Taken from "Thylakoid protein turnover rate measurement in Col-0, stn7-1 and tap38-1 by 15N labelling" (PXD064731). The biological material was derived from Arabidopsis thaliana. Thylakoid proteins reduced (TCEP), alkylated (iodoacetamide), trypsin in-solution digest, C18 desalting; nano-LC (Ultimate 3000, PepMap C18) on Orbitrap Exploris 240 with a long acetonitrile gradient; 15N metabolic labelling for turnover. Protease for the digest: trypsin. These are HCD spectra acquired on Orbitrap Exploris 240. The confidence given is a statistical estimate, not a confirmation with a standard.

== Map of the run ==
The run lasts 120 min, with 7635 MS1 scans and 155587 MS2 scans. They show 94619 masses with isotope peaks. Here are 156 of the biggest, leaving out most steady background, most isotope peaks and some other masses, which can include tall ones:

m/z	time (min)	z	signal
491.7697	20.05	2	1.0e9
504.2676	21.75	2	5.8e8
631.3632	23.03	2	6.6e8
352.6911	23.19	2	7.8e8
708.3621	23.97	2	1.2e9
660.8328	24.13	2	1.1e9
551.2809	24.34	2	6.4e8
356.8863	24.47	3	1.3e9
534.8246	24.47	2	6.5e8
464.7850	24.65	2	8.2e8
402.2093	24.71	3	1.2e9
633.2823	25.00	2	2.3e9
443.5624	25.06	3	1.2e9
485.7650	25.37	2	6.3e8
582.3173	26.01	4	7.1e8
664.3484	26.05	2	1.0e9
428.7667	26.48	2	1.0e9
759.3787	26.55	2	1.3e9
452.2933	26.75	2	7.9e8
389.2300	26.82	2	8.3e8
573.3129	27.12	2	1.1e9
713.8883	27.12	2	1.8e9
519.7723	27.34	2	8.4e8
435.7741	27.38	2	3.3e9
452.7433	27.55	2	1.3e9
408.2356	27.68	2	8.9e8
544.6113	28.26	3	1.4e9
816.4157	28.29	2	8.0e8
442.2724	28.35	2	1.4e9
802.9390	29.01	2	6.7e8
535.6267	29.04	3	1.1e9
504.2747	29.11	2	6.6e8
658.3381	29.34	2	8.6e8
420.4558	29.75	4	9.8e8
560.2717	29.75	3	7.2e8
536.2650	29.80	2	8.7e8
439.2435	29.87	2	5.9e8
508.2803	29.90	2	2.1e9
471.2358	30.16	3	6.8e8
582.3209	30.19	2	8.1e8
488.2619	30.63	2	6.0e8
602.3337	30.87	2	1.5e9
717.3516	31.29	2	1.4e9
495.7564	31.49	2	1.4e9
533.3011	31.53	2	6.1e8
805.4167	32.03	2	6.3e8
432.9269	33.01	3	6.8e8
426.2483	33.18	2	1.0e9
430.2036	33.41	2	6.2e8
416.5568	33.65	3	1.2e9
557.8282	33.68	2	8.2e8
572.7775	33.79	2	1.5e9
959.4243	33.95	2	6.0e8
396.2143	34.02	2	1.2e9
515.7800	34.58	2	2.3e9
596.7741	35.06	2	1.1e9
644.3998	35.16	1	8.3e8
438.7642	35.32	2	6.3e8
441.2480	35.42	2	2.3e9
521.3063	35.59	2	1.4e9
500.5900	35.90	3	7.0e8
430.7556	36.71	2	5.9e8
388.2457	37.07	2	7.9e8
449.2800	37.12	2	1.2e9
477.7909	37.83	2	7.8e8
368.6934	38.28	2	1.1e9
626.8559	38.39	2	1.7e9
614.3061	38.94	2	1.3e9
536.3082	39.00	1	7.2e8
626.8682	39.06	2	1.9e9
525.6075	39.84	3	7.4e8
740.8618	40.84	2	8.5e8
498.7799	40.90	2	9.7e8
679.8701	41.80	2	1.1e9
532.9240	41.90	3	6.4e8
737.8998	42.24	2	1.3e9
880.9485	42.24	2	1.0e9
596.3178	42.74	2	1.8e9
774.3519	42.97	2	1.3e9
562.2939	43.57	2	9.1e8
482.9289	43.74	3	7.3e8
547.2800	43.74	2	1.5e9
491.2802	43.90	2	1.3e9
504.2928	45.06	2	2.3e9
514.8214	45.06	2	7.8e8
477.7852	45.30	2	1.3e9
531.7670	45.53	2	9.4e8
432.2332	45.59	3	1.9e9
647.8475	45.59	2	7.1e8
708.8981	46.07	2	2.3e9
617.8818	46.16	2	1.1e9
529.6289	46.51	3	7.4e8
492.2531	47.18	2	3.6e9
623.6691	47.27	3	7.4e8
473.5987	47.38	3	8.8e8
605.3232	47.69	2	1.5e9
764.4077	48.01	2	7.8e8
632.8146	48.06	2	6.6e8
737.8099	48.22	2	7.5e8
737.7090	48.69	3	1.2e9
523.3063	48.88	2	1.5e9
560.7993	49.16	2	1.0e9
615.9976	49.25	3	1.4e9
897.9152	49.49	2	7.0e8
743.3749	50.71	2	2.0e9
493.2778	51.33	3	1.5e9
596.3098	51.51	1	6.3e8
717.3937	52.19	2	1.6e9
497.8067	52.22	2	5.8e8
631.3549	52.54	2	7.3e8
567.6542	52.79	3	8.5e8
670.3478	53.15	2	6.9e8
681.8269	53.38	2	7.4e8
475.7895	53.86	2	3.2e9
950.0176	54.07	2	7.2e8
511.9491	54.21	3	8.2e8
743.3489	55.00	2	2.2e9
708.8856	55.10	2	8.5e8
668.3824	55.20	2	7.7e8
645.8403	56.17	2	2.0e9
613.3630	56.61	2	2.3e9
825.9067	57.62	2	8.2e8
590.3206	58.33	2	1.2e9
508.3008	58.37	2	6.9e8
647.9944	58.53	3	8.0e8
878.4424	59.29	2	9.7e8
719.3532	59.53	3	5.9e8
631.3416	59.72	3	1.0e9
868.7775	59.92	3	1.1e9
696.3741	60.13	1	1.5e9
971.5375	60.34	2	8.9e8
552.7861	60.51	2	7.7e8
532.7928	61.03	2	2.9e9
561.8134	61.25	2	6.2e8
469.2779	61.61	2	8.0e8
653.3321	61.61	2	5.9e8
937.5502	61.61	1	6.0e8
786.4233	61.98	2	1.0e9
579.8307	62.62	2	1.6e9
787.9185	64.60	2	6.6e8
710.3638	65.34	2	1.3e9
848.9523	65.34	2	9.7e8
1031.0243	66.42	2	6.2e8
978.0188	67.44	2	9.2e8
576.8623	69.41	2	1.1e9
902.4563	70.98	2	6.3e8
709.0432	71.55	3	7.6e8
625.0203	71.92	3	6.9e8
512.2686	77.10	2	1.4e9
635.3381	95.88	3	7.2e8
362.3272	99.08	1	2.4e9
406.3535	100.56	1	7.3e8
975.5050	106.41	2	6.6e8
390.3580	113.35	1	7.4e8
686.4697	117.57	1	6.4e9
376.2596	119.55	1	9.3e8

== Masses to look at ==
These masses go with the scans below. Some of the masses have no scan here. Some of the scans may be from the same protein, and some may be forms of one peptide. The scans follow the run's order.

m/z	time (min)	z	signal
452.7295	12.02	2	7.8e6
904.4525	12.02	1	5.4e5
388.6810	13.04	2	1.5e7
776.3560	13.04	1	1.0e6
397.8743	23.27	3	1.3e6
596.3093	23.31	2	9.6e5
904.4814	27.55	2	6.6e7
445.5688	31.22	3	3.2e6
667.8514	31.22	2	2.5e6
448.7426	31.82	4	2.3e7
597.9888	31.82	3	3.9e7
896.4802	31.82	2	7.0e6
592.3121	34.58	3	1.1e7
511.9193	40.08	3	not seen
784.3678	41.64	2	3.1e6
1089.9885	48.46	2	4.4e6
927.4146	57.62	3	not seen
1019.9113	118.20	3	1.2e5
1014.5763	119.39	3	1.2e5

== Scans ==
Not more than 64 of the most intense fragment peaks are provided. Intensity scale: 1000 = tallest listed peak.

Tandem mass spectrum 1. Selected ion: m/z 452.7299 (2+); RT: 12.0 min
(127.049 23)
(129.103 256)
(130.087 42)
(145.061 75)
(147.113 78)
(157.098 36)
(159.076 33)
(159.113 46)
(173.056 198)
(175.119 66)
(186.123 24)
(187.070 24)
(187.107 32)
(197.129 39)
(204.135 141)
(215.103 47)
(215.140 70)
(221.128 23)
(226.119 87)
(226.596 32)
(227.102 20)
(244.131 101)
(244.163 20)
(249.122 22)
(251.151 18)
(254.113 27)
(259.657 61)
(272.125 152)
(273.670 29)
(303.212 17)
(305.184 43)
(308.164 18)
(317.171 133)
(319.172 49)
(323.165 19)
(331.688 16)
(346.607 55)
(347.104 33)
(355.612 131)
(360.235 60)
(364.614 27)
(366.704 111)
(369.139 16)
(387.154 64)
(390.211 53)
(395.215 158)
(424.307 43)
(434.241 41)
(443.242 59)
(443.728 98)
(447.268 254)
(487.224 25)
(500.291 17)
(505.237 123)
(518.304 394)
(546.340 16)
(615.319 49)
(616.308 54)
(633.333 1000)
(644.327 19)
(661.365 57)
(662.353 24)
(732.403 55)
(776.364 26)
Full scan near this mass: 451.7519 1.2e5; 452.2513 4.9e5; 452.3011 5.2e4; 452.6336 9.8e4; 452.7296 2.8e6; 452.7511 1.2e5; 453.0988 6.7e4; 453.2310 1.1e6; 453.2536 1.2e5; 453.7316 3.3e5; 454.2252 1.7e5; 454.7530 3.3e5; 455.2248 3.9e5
Likeliest peptide: DGVDASGRK (0.99)
Protein: Photosystem II 10 kDa polypeptide, chloroplastic (PSBR, P27202)
Labelled peaks: y6 at 633.333; y5 at 518.304; y1-H2O at 129.103; y4 at 447.268; b2 at 173.056; y8^2+ at 395.215; b3 at 272.125; y6^2+ at 317.171; y7^2+ at 366.704; a3 at 244.131; prec-H2O^2+ at 443.728; y1 at 147.113; a2 at 145.061; b4 at 387.154; y5^2+ at 259.657; y3 at 360.235; y7 at 732.403; y6-NH3 at 616.308; y6-H2O at 615.319; internal VD at 215.103; y1-NH3 at 130.087; internal GV at 157.098; internal AS at 159.076; internal VD-CO at 187.107; b3-H2O at 254.113; internal DA at 187.070; y6-H2O^2+ at 308.164; y5-H2O at 500.291; y2 at 303.212; b4-H2O at 369.139

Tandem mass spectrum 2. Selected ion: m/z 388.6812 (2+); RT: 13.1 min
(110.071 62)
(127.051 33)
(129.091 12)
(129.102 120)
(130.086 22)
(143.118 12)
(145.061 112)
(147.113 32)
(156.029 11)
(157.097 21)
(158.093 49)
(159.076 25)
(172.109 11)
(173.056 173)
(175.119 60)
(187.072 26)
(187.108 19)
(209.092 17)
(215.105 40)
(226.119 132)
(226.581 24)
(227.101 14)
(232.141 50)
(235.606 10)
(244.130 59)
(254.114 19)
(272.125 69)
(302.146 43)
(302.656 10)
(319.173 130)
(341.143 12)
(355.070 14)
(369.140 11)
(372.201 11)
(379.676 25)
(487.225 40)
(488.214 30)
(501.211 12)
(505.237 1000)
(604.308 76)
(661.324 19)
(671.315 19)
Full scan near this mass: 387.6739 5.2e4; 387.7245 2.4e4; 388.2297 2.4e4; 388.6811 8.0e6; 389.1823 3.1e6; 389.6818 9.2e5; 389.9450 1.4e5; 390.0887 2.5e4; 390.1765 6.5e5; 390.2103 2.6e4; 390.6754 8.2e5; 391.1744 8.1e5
Relative to scan 1, the neutral mass is about 128.10 Da lighter. Recurring here: scan 1's b2 and b3. Shifted by that mass: scan 1's y2 to 175.119 (y1 here), y3 to 232.141 (y2 here), y4 to 319.173 (y3 here), y6 to 505.237 (y5 here), y7 to 604.308 (y6 here).
Likeliest peptide: DGVDASGR (0.99)
Protein: Photosystem II 10 kDa polypeptide, chloroplastic (PSBR, P27202)
Labelled peaks: y5 at 505.237; b2 at 173.056; y3 at 319.173; internal GV-CO at 129.102; a2 at 145.061; y6 at 604.308; b3 at 272.125; y1 at 175.119; a3 at 244.130; y2 at 232.141; y1-NH3 at 158.093; y3-NH3 at 302.146; internal VD at 215.105; y5-H2O at 487.225; y5-NH3 at 488.214; internal DA at 187.072; internal AS at 159.076; prec-H2O^2+ at 379.676; internal GV at 157.097; internal VD-CO at 187.108; y7 at 661.324; b3-H2O at 254.114; b4-H2O at 369.140; y4-H2O at 372.201; y6^2+ at 302.656

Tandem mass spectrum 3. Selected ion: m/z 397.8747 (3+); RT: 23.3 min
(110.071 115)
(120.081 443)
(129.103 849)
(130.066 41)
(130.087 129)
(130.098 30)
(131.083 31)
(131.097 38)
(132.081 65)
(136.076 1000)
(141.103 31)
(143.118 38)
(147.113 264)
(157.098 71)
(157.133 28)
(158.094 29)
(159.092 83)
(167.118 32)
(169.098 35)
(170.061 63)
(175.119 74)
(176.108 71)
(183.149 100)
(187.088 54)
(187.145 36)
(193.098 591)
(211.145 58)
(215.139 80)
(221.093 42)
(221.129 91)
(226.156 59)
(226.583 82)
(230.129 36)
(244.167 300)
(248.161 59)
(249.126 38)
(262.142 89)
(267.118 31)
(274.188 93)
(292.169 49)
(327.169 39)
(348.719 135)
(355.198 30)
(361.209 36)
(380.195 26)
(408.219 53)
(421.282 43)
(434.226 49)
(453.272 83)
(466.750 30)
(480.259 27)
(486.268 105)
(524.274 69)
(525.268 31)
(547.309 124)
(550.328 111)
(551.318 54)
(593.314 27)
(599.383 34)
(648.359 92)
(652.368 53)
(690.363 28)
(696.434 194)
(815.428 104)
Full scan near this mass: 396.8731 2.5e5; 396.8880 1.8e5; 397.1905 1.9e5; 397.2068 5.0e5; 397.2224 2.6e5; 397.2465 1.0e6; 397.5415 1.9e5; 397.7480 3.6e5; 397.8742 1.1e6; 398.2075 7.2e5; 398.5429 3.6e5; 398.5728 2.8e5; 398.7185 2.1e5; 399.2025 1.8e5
Likeliest peptide: GYGVYKYVDK (0.99)
Protein: Photosystem II 10 kDa polypeptide, chloroplastic (PSBR, P27202)
Labelled peaks: immonium Y at 136.076; y1-H2O at 129.103; a2 at 193.098; y1 at 147.113; y1-NH3 at 130.087; y8^2+ at 486.268; y6 at 815.428; y2 at 262.142; y4 at 524.274; y6^2+ at 408.219; y5 at 652.368; b2 at 221.093; y3 at 361.209

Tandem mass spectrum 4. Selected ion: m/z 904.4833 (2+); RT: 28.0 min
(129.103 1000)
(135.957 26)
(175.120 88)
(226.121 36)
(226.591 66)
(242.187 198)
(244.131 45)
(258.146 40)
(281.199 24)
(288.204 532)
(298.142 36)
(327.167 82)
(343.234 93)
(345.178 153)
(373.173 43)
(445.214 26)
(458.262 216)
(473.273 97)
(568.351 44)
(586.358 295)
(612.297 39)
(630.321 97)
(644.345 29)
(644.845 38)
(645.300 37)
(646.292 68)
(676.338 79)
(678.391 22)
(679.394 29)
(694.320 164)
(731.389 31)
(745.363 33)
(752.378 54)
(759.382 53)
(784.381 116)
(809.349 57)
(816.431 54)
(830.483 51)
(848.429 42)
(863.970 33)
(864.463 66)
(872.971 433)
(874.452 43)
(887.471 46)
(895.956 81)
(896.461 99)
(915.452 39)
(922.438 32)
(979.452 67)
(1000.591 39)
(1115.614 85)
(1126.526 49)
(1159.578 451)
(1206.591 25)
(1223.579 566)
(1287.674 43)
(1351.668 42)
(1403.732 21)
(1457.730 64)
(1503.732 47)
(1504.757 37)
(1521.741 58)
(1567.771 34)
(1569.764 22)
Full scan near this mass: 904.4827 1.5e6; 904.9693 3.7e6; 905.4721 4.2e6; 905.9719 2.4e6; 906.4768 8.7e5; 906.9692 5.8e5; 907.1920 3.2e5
Likeliest peptide: IKTDKPFGINGSM(ox)DLR (0.98)
Protein: Photosystem II 10 kDa polypeptide, chloroplastic (PSBR, P27202)
Labelled peaks: y2 at 288.204; b5 at 586.358; b4 at 458.262; b2 at 242.187; y6 at 694.320; internal KTD at 345.178; prec-NH3^2+ iso1 at 896.461; internal KTDK at 473.273; y6-CH4SO at 630.321; b3 at 343.234; y1 at 175.120; internal KTD-H2O at 327.167; prec-NH3^2+ at 895.956; b7 at 830.483; b14-NH3 at 1503.732; b5-H2O at 568.351; b9 at 1000.591

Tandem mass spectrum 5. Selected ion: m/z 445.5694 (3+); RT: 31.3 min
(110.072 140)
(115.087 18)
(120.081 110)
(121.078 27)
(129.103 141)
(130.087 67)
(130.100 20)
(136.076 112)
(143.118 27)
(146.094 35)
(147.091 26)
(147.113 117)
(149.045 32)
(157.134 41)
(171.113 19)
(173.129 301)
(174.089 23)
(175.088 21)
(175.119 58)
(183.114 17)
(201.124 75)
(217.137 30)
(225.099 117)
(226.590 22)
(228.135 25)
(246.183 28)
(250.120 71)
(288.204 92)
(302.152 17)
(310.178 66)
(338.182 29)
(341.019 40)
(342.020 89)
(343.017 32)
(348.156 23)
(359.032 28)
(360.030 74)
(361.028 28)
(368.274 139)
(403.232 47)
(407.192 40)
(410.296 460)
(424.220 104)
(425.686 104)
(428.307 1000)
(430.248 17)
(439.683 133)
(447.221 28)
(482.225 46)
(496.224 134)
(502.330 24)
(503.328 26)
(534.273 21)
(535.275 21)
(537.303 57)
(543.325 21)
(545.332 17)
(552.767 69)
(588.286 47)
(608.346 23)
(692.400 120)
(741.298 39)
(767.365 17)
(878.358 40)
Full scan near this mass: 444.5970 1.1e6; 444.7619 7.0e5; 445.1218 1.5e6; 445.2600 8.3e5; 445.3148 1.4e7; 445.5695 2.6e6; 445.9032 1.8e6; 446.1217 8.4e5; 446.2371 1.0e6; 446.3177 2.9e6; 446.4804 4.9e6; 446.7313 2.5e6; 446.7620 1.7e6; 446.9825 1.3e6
Likeliest peptide: KPFGINGSMDLR (0.90)
Protein: Photosystem II 10 kDa polypeptide, chloroplastic (PSBR, P27202)
Labelled peaks: immonium F at 120.081; y2 at 288.204; y1 at 175.119; y3 at 403.232; y4 at 534.273; y5-H2O^2+ at 302.152; b4 at 430.248

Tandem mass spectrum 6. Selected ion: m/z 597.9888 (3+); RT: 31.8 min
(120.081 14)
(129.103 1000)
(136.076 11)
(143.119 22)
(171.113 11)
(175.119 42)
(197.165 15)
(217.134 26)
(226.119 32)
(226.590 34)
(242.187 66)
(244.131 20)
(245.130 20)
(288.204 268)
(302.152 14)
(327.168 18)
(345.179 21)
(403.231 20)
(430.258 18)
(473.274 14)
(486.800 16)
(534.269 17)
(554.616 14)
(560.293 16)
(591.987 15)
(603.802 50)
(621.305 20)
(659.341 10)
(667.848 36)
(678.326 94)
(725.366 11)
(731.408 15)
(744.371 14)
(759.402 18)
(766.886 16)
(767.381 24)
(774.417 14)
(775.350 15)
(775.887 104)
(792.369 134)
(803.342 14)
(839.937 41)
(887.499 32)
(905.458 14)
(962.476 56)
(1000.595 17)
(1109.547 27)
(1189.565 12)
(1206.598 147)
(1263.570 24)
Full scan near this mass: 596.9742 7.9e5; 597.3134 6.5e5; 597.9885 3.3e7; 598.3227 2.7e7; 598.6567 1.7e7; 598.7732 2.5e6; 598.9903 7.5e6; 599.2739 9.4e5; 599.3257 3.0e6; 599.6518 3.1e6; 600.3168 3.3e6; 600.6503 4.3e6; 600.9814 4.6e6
Compared with scan 4, this peptide measures about 16.01 Da lighter. Recurring here: that scan's b2, b9, y1 and y2. Shifted by that mass: scan 4's y6 to 678.326.
Likeliest peptide: IKTDKPFGINGSMDLR (0.99)
Protein: Photosystem II 10 kDa polypeptide, chloroplastic (PSBR, P27202)
Labelled peaks: y2 at 288.204; y11 at 1206.598; y7 at 792.369; y14^2+ at 775.887; y6 at 678.326; b2 at 242.187; y9 at 962.476; y11^2+ at 603.802; y1 at 175.119; y15^2+ at 839.937; y12^2+ at 667.848; b8 at 887.499; y10 at 1109.547; internal PF-CO at 217.134; y14-NH3^2+ at 767.381; internal GI-CO at 143.119; internal KTD at 345.179; internal PF at 245.130; y5 at 621.305; y3 at 403.231; internal DK at 244.131; internal KTD-H2O at 327.168; y4 at 534.269; b9 at 1000.595; y15^3+ at 560.293; y14-H2O^2+ at 766.886; y7-NH3 at 775.350; prec-H2O^3+ at 591.987; y8 at 905.458; y5-H2O^2+ at 302.152; internal KTDK at 473.274; b14-NH3^2+ at 744.371; immonium F at 120.081; y11-NH3 at 1189.565; internal GI at 171.113; y13^2+ at 725.366; y12-NH3^2+ at 659.341

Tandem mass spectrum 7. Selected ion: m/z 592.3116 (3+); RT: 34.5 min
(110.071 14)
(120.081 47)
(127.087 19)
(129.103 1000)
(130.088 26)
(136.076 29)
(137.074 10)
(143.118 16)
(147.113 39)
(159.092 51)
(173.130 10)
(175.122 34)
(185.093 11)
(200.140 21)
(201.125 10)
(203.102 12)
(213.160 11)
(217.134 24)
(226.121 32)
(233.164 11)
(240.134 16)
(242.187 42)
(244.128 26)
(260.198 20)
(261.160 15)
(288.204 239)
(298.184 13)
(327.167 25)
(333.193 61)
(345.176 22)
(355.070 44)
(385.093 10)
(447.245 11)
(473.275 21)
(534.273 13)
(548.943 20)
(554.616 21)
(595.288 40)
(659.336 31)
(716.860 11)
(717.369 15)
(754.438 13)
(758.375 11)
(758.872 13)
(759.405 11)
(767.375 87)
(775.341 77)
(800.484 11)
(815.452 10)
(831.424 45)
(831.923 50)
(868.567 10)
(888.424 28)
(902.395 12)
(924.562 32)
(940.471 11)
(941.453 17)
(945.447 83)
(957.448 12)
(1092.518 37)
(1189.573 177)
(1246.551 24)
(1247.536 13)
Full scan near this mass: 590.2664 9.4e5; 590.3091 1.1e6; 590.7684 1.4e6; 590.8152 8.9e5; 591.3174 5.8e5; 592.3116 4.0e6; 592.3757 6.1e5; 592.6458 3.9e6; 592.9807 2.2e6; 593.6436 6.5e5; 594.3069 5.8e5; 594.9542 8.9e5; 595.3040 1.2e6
Against scan 6, the neutral mass is about 17.03 Da lighter. The peaks in common include that scan's b2, y1, y2 and y4. Shifted by that mass: that scan's y7 to 775.341, y8 to 888.424, y9 to 945.447, y10 to 1092.518, y11 to 1189.573.
Likeliest peptide: IKTDKPFGIN(-nh3)GSMDLR (0.70)
Protein: Photosystem II 10 kDa polypeptide, chloroplastic (PSBR, P27202), if the peptide is right
Labelled peaks: y2 at 288.204; y11 at 1189.573; y14^2+ at 767.375; y9 at 945.447; y7 at 775.341; y15^2+ iso1 at 831.923; immonium F at 120.081; y15^2+ at 831.424; b2 at 242.187; y11^2+ at 595.288; y10 at 1092.518; y1 at 175.122; y12^2+ at 659.336; y8 at 888.424; internal KTD-H2O at 327.167; internal KTD at 345.176; y15^3+ at 554.616; internal KTDK at 473.275; y14-H2O^2+ iso1 at 758.872; y4 at 534.273; y14-H2O^2+ at 758.375; y13^2+ at 716.860

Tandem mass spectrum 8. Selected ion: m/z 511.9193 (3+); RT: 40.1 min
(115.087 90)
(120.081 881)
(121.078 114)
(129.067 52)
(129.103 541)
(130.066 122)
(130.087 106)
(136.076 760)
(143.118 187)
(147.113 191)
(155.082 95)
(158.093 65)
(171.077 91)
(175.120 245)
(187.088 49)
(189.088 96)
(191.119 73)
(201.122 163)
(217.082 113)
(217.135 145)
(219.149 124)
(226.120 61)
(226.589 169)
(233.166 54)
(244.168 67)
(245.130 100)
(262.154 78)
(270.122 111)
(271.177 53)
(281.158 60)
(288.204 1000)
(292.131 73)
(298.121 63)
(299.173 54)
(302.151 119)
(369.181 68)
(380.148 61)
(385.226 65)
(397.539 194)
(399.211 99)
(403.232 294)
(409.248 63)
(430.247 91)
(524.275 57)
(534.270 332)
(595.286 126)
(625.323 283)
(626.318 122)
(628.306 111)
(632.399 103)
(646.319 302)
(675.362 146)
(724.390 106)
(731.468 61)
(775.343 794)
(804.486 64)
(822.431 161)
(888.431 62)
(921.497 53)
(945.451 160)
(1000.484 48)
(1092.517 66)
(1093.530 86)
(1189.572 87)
Relative to scan 5, the neutral mass is about 199.05 Da heavier. Shared peaks include scan 5's y1, y2, y3 and y4.
Likeliest peptide: TDKPFGIN(-nh3)GSMDLR (0.70)
Protein: Photosystem II 10 kDa polypeptide, chloroplastic (PSBR, P27202), if the peptide is right
Labelled peaks: y2 at 288.204; immonium F at 120.081; y7 at 775.343; y4 at 534.270; b6 at 646.319; y3 at 403.232; y1 at 175.120; y9 at 945.451; internal PF-CO at 217.135; y11^2+ at 595.286; y5-H2O^2+ at 302.151; b2 at 217.082; b6-H2O at 628.306; internal PF at 245.130; a2 at 189.088; internal KPFG at 430.247; y11 at 1189.572; y10 iso1 at 1093.530; y10 at 1092.517; y3-H2O at 385.226; y1-NH3 at 158.093; y8 at 888.431; y2-NH3 at 271.177; b10 at 1000.484

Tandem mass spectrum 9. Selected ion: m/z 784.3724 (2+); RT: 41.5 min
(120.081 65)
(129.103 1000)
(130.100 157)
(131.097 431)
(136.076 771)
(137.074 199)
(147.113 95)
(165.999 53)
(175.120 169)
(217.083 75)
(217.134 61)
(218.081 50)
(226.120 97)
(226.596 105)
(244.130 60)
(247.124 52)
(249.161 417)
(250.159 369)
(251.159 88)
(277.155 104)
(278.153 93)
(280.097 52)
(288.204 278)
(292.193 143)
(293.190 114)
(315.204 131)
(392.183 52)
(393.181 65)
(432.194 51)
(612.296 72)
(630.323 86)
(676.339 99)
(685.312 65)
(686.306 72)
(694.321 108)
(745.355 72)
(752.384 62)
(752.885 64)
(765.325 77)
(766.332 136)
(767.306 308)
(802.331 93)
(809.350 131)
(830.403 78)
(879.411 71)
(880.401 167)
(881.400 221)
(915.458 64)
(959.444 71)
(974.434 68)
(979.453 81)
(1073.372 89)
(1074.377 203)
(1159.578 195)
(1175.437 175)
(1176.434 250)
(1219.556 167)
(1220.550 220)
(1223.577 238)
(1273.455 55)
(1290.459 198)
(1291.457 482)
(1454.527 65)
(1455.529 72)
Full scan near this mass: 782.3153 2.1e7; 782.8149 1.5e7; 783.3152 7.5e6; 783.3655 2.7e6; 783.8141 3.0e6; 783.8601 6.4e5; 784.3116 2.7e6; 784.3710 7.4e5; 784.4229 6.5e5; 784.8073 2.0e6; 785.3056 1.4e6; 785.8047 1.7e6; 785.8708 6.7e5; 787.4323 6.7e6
Relative to scan 4, the neutral mass is about 240.22 Da lighter. Recurring here: that scan's y1, y2 and y6.
Likeliest peptide: TDKPFGIN(deam)GSM(ox)DLR (0.75)
Protein: Photosystem II 10 kDa polypeptide, chloroplastic (PSBR, P27202), if the peptide is right
Labelled peaks: y2 at 288.204; y11 at 1223.577; y11-CH4SO at 1159.578; y1 at 175.120; y7 at 809.350; y6 at 694.321; y12^2+ at 676.339; y6-CH4SO at 630.323; y9 at 979.453; b2 at 217.083; y7-CH4SO at 745.355; y11^2+ at 612.296; immonium F at 120.081; y9-CH4SO at 915.458

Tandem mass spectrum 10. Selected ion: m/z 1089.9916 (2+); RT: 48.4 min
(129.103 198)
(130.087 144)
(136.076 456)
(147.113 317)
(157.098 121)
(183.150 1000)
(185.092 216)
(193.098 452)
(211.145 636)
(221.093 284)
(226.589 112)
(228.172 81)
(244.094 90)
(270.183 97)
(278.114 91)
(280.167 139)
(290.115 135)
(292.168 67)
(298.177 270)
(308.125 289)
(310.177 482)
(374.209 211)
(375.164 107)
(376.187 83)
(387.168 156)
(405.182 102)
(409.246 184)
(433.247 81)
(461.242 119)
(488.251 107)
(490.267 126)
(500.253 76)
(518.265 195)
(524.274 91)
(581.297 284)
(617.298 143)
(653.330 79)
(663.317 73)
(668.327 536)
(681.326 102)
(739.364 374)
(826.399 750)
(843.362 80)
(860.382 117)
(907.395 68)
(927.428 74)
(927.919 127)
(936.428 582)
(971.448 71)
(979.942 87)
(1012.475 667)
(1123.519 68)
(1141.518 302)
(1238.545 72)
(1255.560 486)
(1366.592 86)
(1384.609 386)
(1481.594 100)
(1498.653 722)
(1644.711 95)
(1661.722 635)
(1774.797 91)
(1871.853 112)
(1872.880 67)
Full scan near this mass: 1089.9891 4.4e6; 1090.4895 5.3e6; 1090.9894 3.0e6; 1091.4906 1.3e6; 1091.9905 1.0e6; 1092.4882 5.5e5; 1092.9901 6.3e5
Likeliest peptide: GYSPIYNENEWSASGDVYK (0.99)
Protein: Photosystem II 10 kDa polypeptide, chloroplastic (PSBR, P27202)
Labelled peaks: internal PI-CO at 183.150; y8 at 826.399; y13 at 1498.653; y9 at 1012.475; internal PI at 211.145; y14 at 1661.722; y16^2+ at 936.428; y6 at 668.327; y11 at 1255.560; y2 at 310.177; immonium Y at 136.076; a2 at 193.098; y12 at 1384.609; y7 at 739.364; y1 at 147.113; y10 at 1141.518; b3 at 308.125; b2 at 221.093; y5 at 581.297; internal SPI at 298.177; internal SP at 185.092; internal PIY at 374.209; y1-H2O at 129.103; b5 at 518.265; y3 at 409.246; b4-H2O at 387.168; y1-NH3 at 130.087; internal PIYNE at 617.298; internal SPI-H2O at 280.167; b3-H2O at 290.115; y16-NH3^2+ at 927.919; a5 at 490.267; internal SP-CO at 157.098; internal YSPI at 461.242; y16 at 1871.853; internal PIYN at 488.251; b4 at 405.182; b6 at 681.326; y4 at 524.274; y15 at 1774.797; internal YN at 278.114; internal NE at 244.094; y17^2+ at 979.942; y12-H2O at 1366.592; a6 at 653.330; b5-H2O at 500.253; y16-H2O^2+ at 927.428; b6-H2O at 663.317; y11-NH3 at 1238.545; y10-H2O at 1123.519; b8-NH3 at 907.395; y2-H2O at 292.168

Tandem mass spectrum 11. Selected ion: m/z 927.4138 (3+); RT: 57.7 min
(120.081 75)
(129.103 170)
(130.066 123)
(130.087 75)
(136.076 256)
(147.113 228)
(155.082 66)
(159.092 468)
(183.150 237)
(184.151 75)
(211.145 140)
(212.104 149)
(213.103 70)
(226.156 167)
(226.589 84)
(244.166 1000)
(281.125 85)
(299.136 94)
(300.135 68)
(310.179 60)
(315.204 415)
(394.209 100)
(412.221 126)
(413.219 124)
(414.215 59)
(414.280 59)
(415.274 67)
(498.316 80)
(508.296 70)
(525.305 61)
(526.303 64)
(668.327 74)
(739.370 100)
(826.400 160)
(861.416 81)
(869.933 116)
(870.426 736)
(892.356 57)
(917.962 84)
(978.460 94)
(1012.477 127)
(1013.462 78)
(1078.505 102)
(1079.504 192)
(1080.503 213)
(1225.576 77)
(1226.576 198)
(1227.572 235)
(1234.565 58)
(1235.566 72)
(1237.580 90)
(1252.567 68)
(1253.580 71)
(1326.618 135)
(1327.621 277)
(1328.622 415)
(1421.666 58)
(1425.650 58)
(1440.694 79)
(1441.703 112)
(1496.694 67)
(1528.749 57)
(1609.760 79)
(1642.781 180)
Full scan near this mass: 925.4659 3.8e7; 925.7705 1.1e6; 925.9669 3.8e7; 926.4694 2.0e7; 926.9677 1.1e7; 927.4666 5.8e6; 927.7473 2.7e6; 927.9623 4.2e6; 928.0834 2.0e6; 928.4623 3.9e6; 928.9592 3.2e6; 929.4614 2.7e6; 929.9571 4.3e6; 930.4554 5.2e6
Likeliest peptide: YGANVD(-h2o)GYSPIYNENEWSASGDVYK (0.30); or YGANVDGYS(-h2o)PIYNENEWSASGDVYK (0.05)
Protein: Photosystem II 10 kDa polypeptide, chloroplastic (PSBR, P27202), if the peptide is right
Labelled peaks, assuming the first: immonium W at 159.092; immonium Y at 136.076; y1 at 147.113; y1-H2O at 129.103; y8 at 826.400; y9 at 1012.477; y7 at 739.370; y1-NH3 at 130.087; y6 at 668.327; y2 at 310.179; b9-NH3 at 892.356

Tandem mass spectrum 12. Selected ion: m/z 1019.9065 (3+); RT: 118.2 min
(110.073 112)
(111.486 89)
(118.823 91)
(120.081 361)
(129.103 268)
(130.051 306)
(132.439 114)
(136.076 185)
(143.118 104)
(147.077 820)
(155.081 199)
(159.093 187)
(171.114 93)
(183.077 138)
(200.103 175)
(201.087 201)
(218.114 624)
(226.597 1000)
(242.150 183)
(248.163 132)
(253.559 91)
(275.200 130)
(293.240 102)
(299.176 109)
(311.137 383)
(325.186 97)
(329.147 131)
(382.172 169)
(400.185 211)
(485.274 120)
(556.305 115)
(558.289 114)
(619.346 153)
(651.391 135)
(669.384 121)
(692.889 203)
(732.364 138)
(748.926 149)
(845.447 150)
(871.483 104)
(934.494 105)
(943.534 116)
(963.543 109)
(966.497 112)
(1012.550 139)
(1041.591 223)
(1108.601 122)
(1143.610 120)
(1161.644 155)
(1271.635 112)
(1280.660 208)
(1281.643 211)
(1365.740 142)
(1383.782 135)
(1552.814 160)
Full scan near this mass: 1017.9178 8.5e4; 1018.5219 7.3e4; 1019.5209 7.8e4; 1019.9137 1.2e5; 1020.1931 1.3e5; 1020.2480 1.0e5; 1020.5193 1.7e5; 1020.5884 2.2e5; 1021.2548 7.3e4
Likeliest peptide: GGVTGLAIW(ox)AVTLAGILAGGALLVYNTSALAQ (0.40)
Protein: Photosystem II 10 kDa polypeptide, chloroplastic (PSBR, P27202), if the peptide is right
Labelled peaks: y1 at 147.077; y2 at 218.114; y1-NH3 at 130.051; b11 at 1041.591; y2-NH3 at 201.087; immonium W at 159.093; immonium Y at 136.076; internal GLA at 242.150; y2-H2O at 200.103; b15-H2O at 1365.740; b8-H2O at 651.391; b15 at 1383.782; b8 at 669.384; b6 at 485.274; b7 at 556.305; y9 at 966.497; b9 at 871.483

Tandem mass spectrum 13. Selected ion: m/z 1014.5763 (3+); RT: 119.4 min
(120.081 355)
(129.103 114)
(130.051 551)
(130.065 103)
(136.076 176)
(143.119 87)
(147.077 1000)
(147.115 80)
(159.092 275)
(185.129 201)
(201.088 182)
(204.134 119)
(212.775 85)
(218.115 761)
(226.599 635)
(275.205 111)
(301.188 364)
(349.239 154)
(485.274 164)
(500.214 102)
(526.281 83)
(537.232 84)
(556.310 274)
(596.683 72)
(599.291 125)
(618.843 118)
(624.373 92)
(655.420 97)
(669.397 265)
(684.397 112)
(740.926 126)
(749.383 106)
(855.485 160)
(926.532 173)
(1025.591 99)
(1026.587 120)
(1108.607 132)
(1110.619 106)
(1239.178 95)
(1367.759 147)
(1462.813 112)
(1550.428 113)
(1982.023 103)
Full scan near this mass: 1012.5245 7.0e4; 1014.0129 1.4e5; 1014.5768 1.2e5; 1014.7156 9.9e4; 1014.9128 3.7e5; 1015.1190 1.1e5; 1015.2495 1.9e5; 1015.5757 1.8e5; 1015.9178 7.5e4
Likeliest peptide: GGVTGLAIWAVTLAGILAGGALLVYNTSALAQ (0.90)
Protein: Photosystem II 10 kDa polypeptide, chloroplastic (PSBR, P27202)
Labelled peaks: y1 at 147.077; y2 at 218.115; y1-NH3 at 130.051; immonium W at 159.092; b7 at 556.310; b8 at 669.397; internal LA at 185.129; y2-NH3 at 201.088; immonium Y at 136.076; b6 at 485.274; b9 at 855.485; b15 at 1367.759; b12-H2O at 1108.607; b11 iso1 at 1026.587; b11 at 1025.591

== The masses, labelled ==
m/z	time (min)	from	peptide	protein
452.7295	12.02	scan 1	DGVDASGRK	PSBR
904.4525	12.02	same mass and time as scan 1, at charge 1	DGVDASGRK	PSBR
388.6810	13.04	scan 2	DGVDASGR	PSBR
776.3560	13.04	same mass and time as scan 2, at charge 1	DGVDASGR	PSBR
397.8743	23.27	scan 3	GYGVYKYVDK	PSBR
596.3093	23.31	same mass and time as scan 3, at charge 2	GYGVYKYVDK	PSBR
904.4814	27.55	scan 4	IKTDKPFGINGSM(ox)DLR	PSBR
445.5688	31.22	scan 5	KPFGINGSMDLR	PSBR
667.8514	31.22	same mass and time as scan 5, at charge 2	KPFGINGSMDLR	PSBR
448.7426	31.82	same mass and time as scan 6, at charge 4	IKTDKPFGINGSMDLR	PSBR
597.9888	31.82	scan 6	IKTDKPFGINGSMDLR	PSBR
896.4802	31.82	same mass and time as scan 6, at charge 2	IKTDKPFGINGSMDLR	PSBR
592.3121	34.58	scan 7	IKTDKPFGIN(-nh3)GSMDLR (uncertain)	PSBR, if the peptide is right
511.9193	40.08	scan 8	TDKPFGIN(-nh3)GSMDLR (uncertain)	PSBR, if the peptide is right
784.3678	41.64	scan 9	TDKPFGIN(deam)GSM(ox)DLR (uncertain)	PSBR, if the peptide is right
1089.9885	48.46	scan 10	GYSPIYNENEWSASGDVYK	PSBR
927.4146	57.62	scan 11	YGANVD(-h2o)GYSPIYNENEWSASGDVYK (only a guess)	PSBR, if the peptide is right
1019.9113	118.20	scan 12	GGVTGLAIW(ox)AVTLAGILAGGALLVYNTSALAQ (only a guess)	PSBR, if the peptide is right
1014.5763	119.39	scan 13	GGVTGLAIWAVTLAGILAGGALLVYNTSALAQ	PSBR

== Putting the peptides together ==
- Scans 1, 2, 3, 4, 5, 6, 10 and 13: 7 peptides of Photosystem II 10 kDa polypeptide, chloroplastic (PSBR, P27202). These scans cover residues 47-71, 74-83 and 90-140 of its 140 residues. Scans 7, 8, 9, 11 and 12 may belong here too.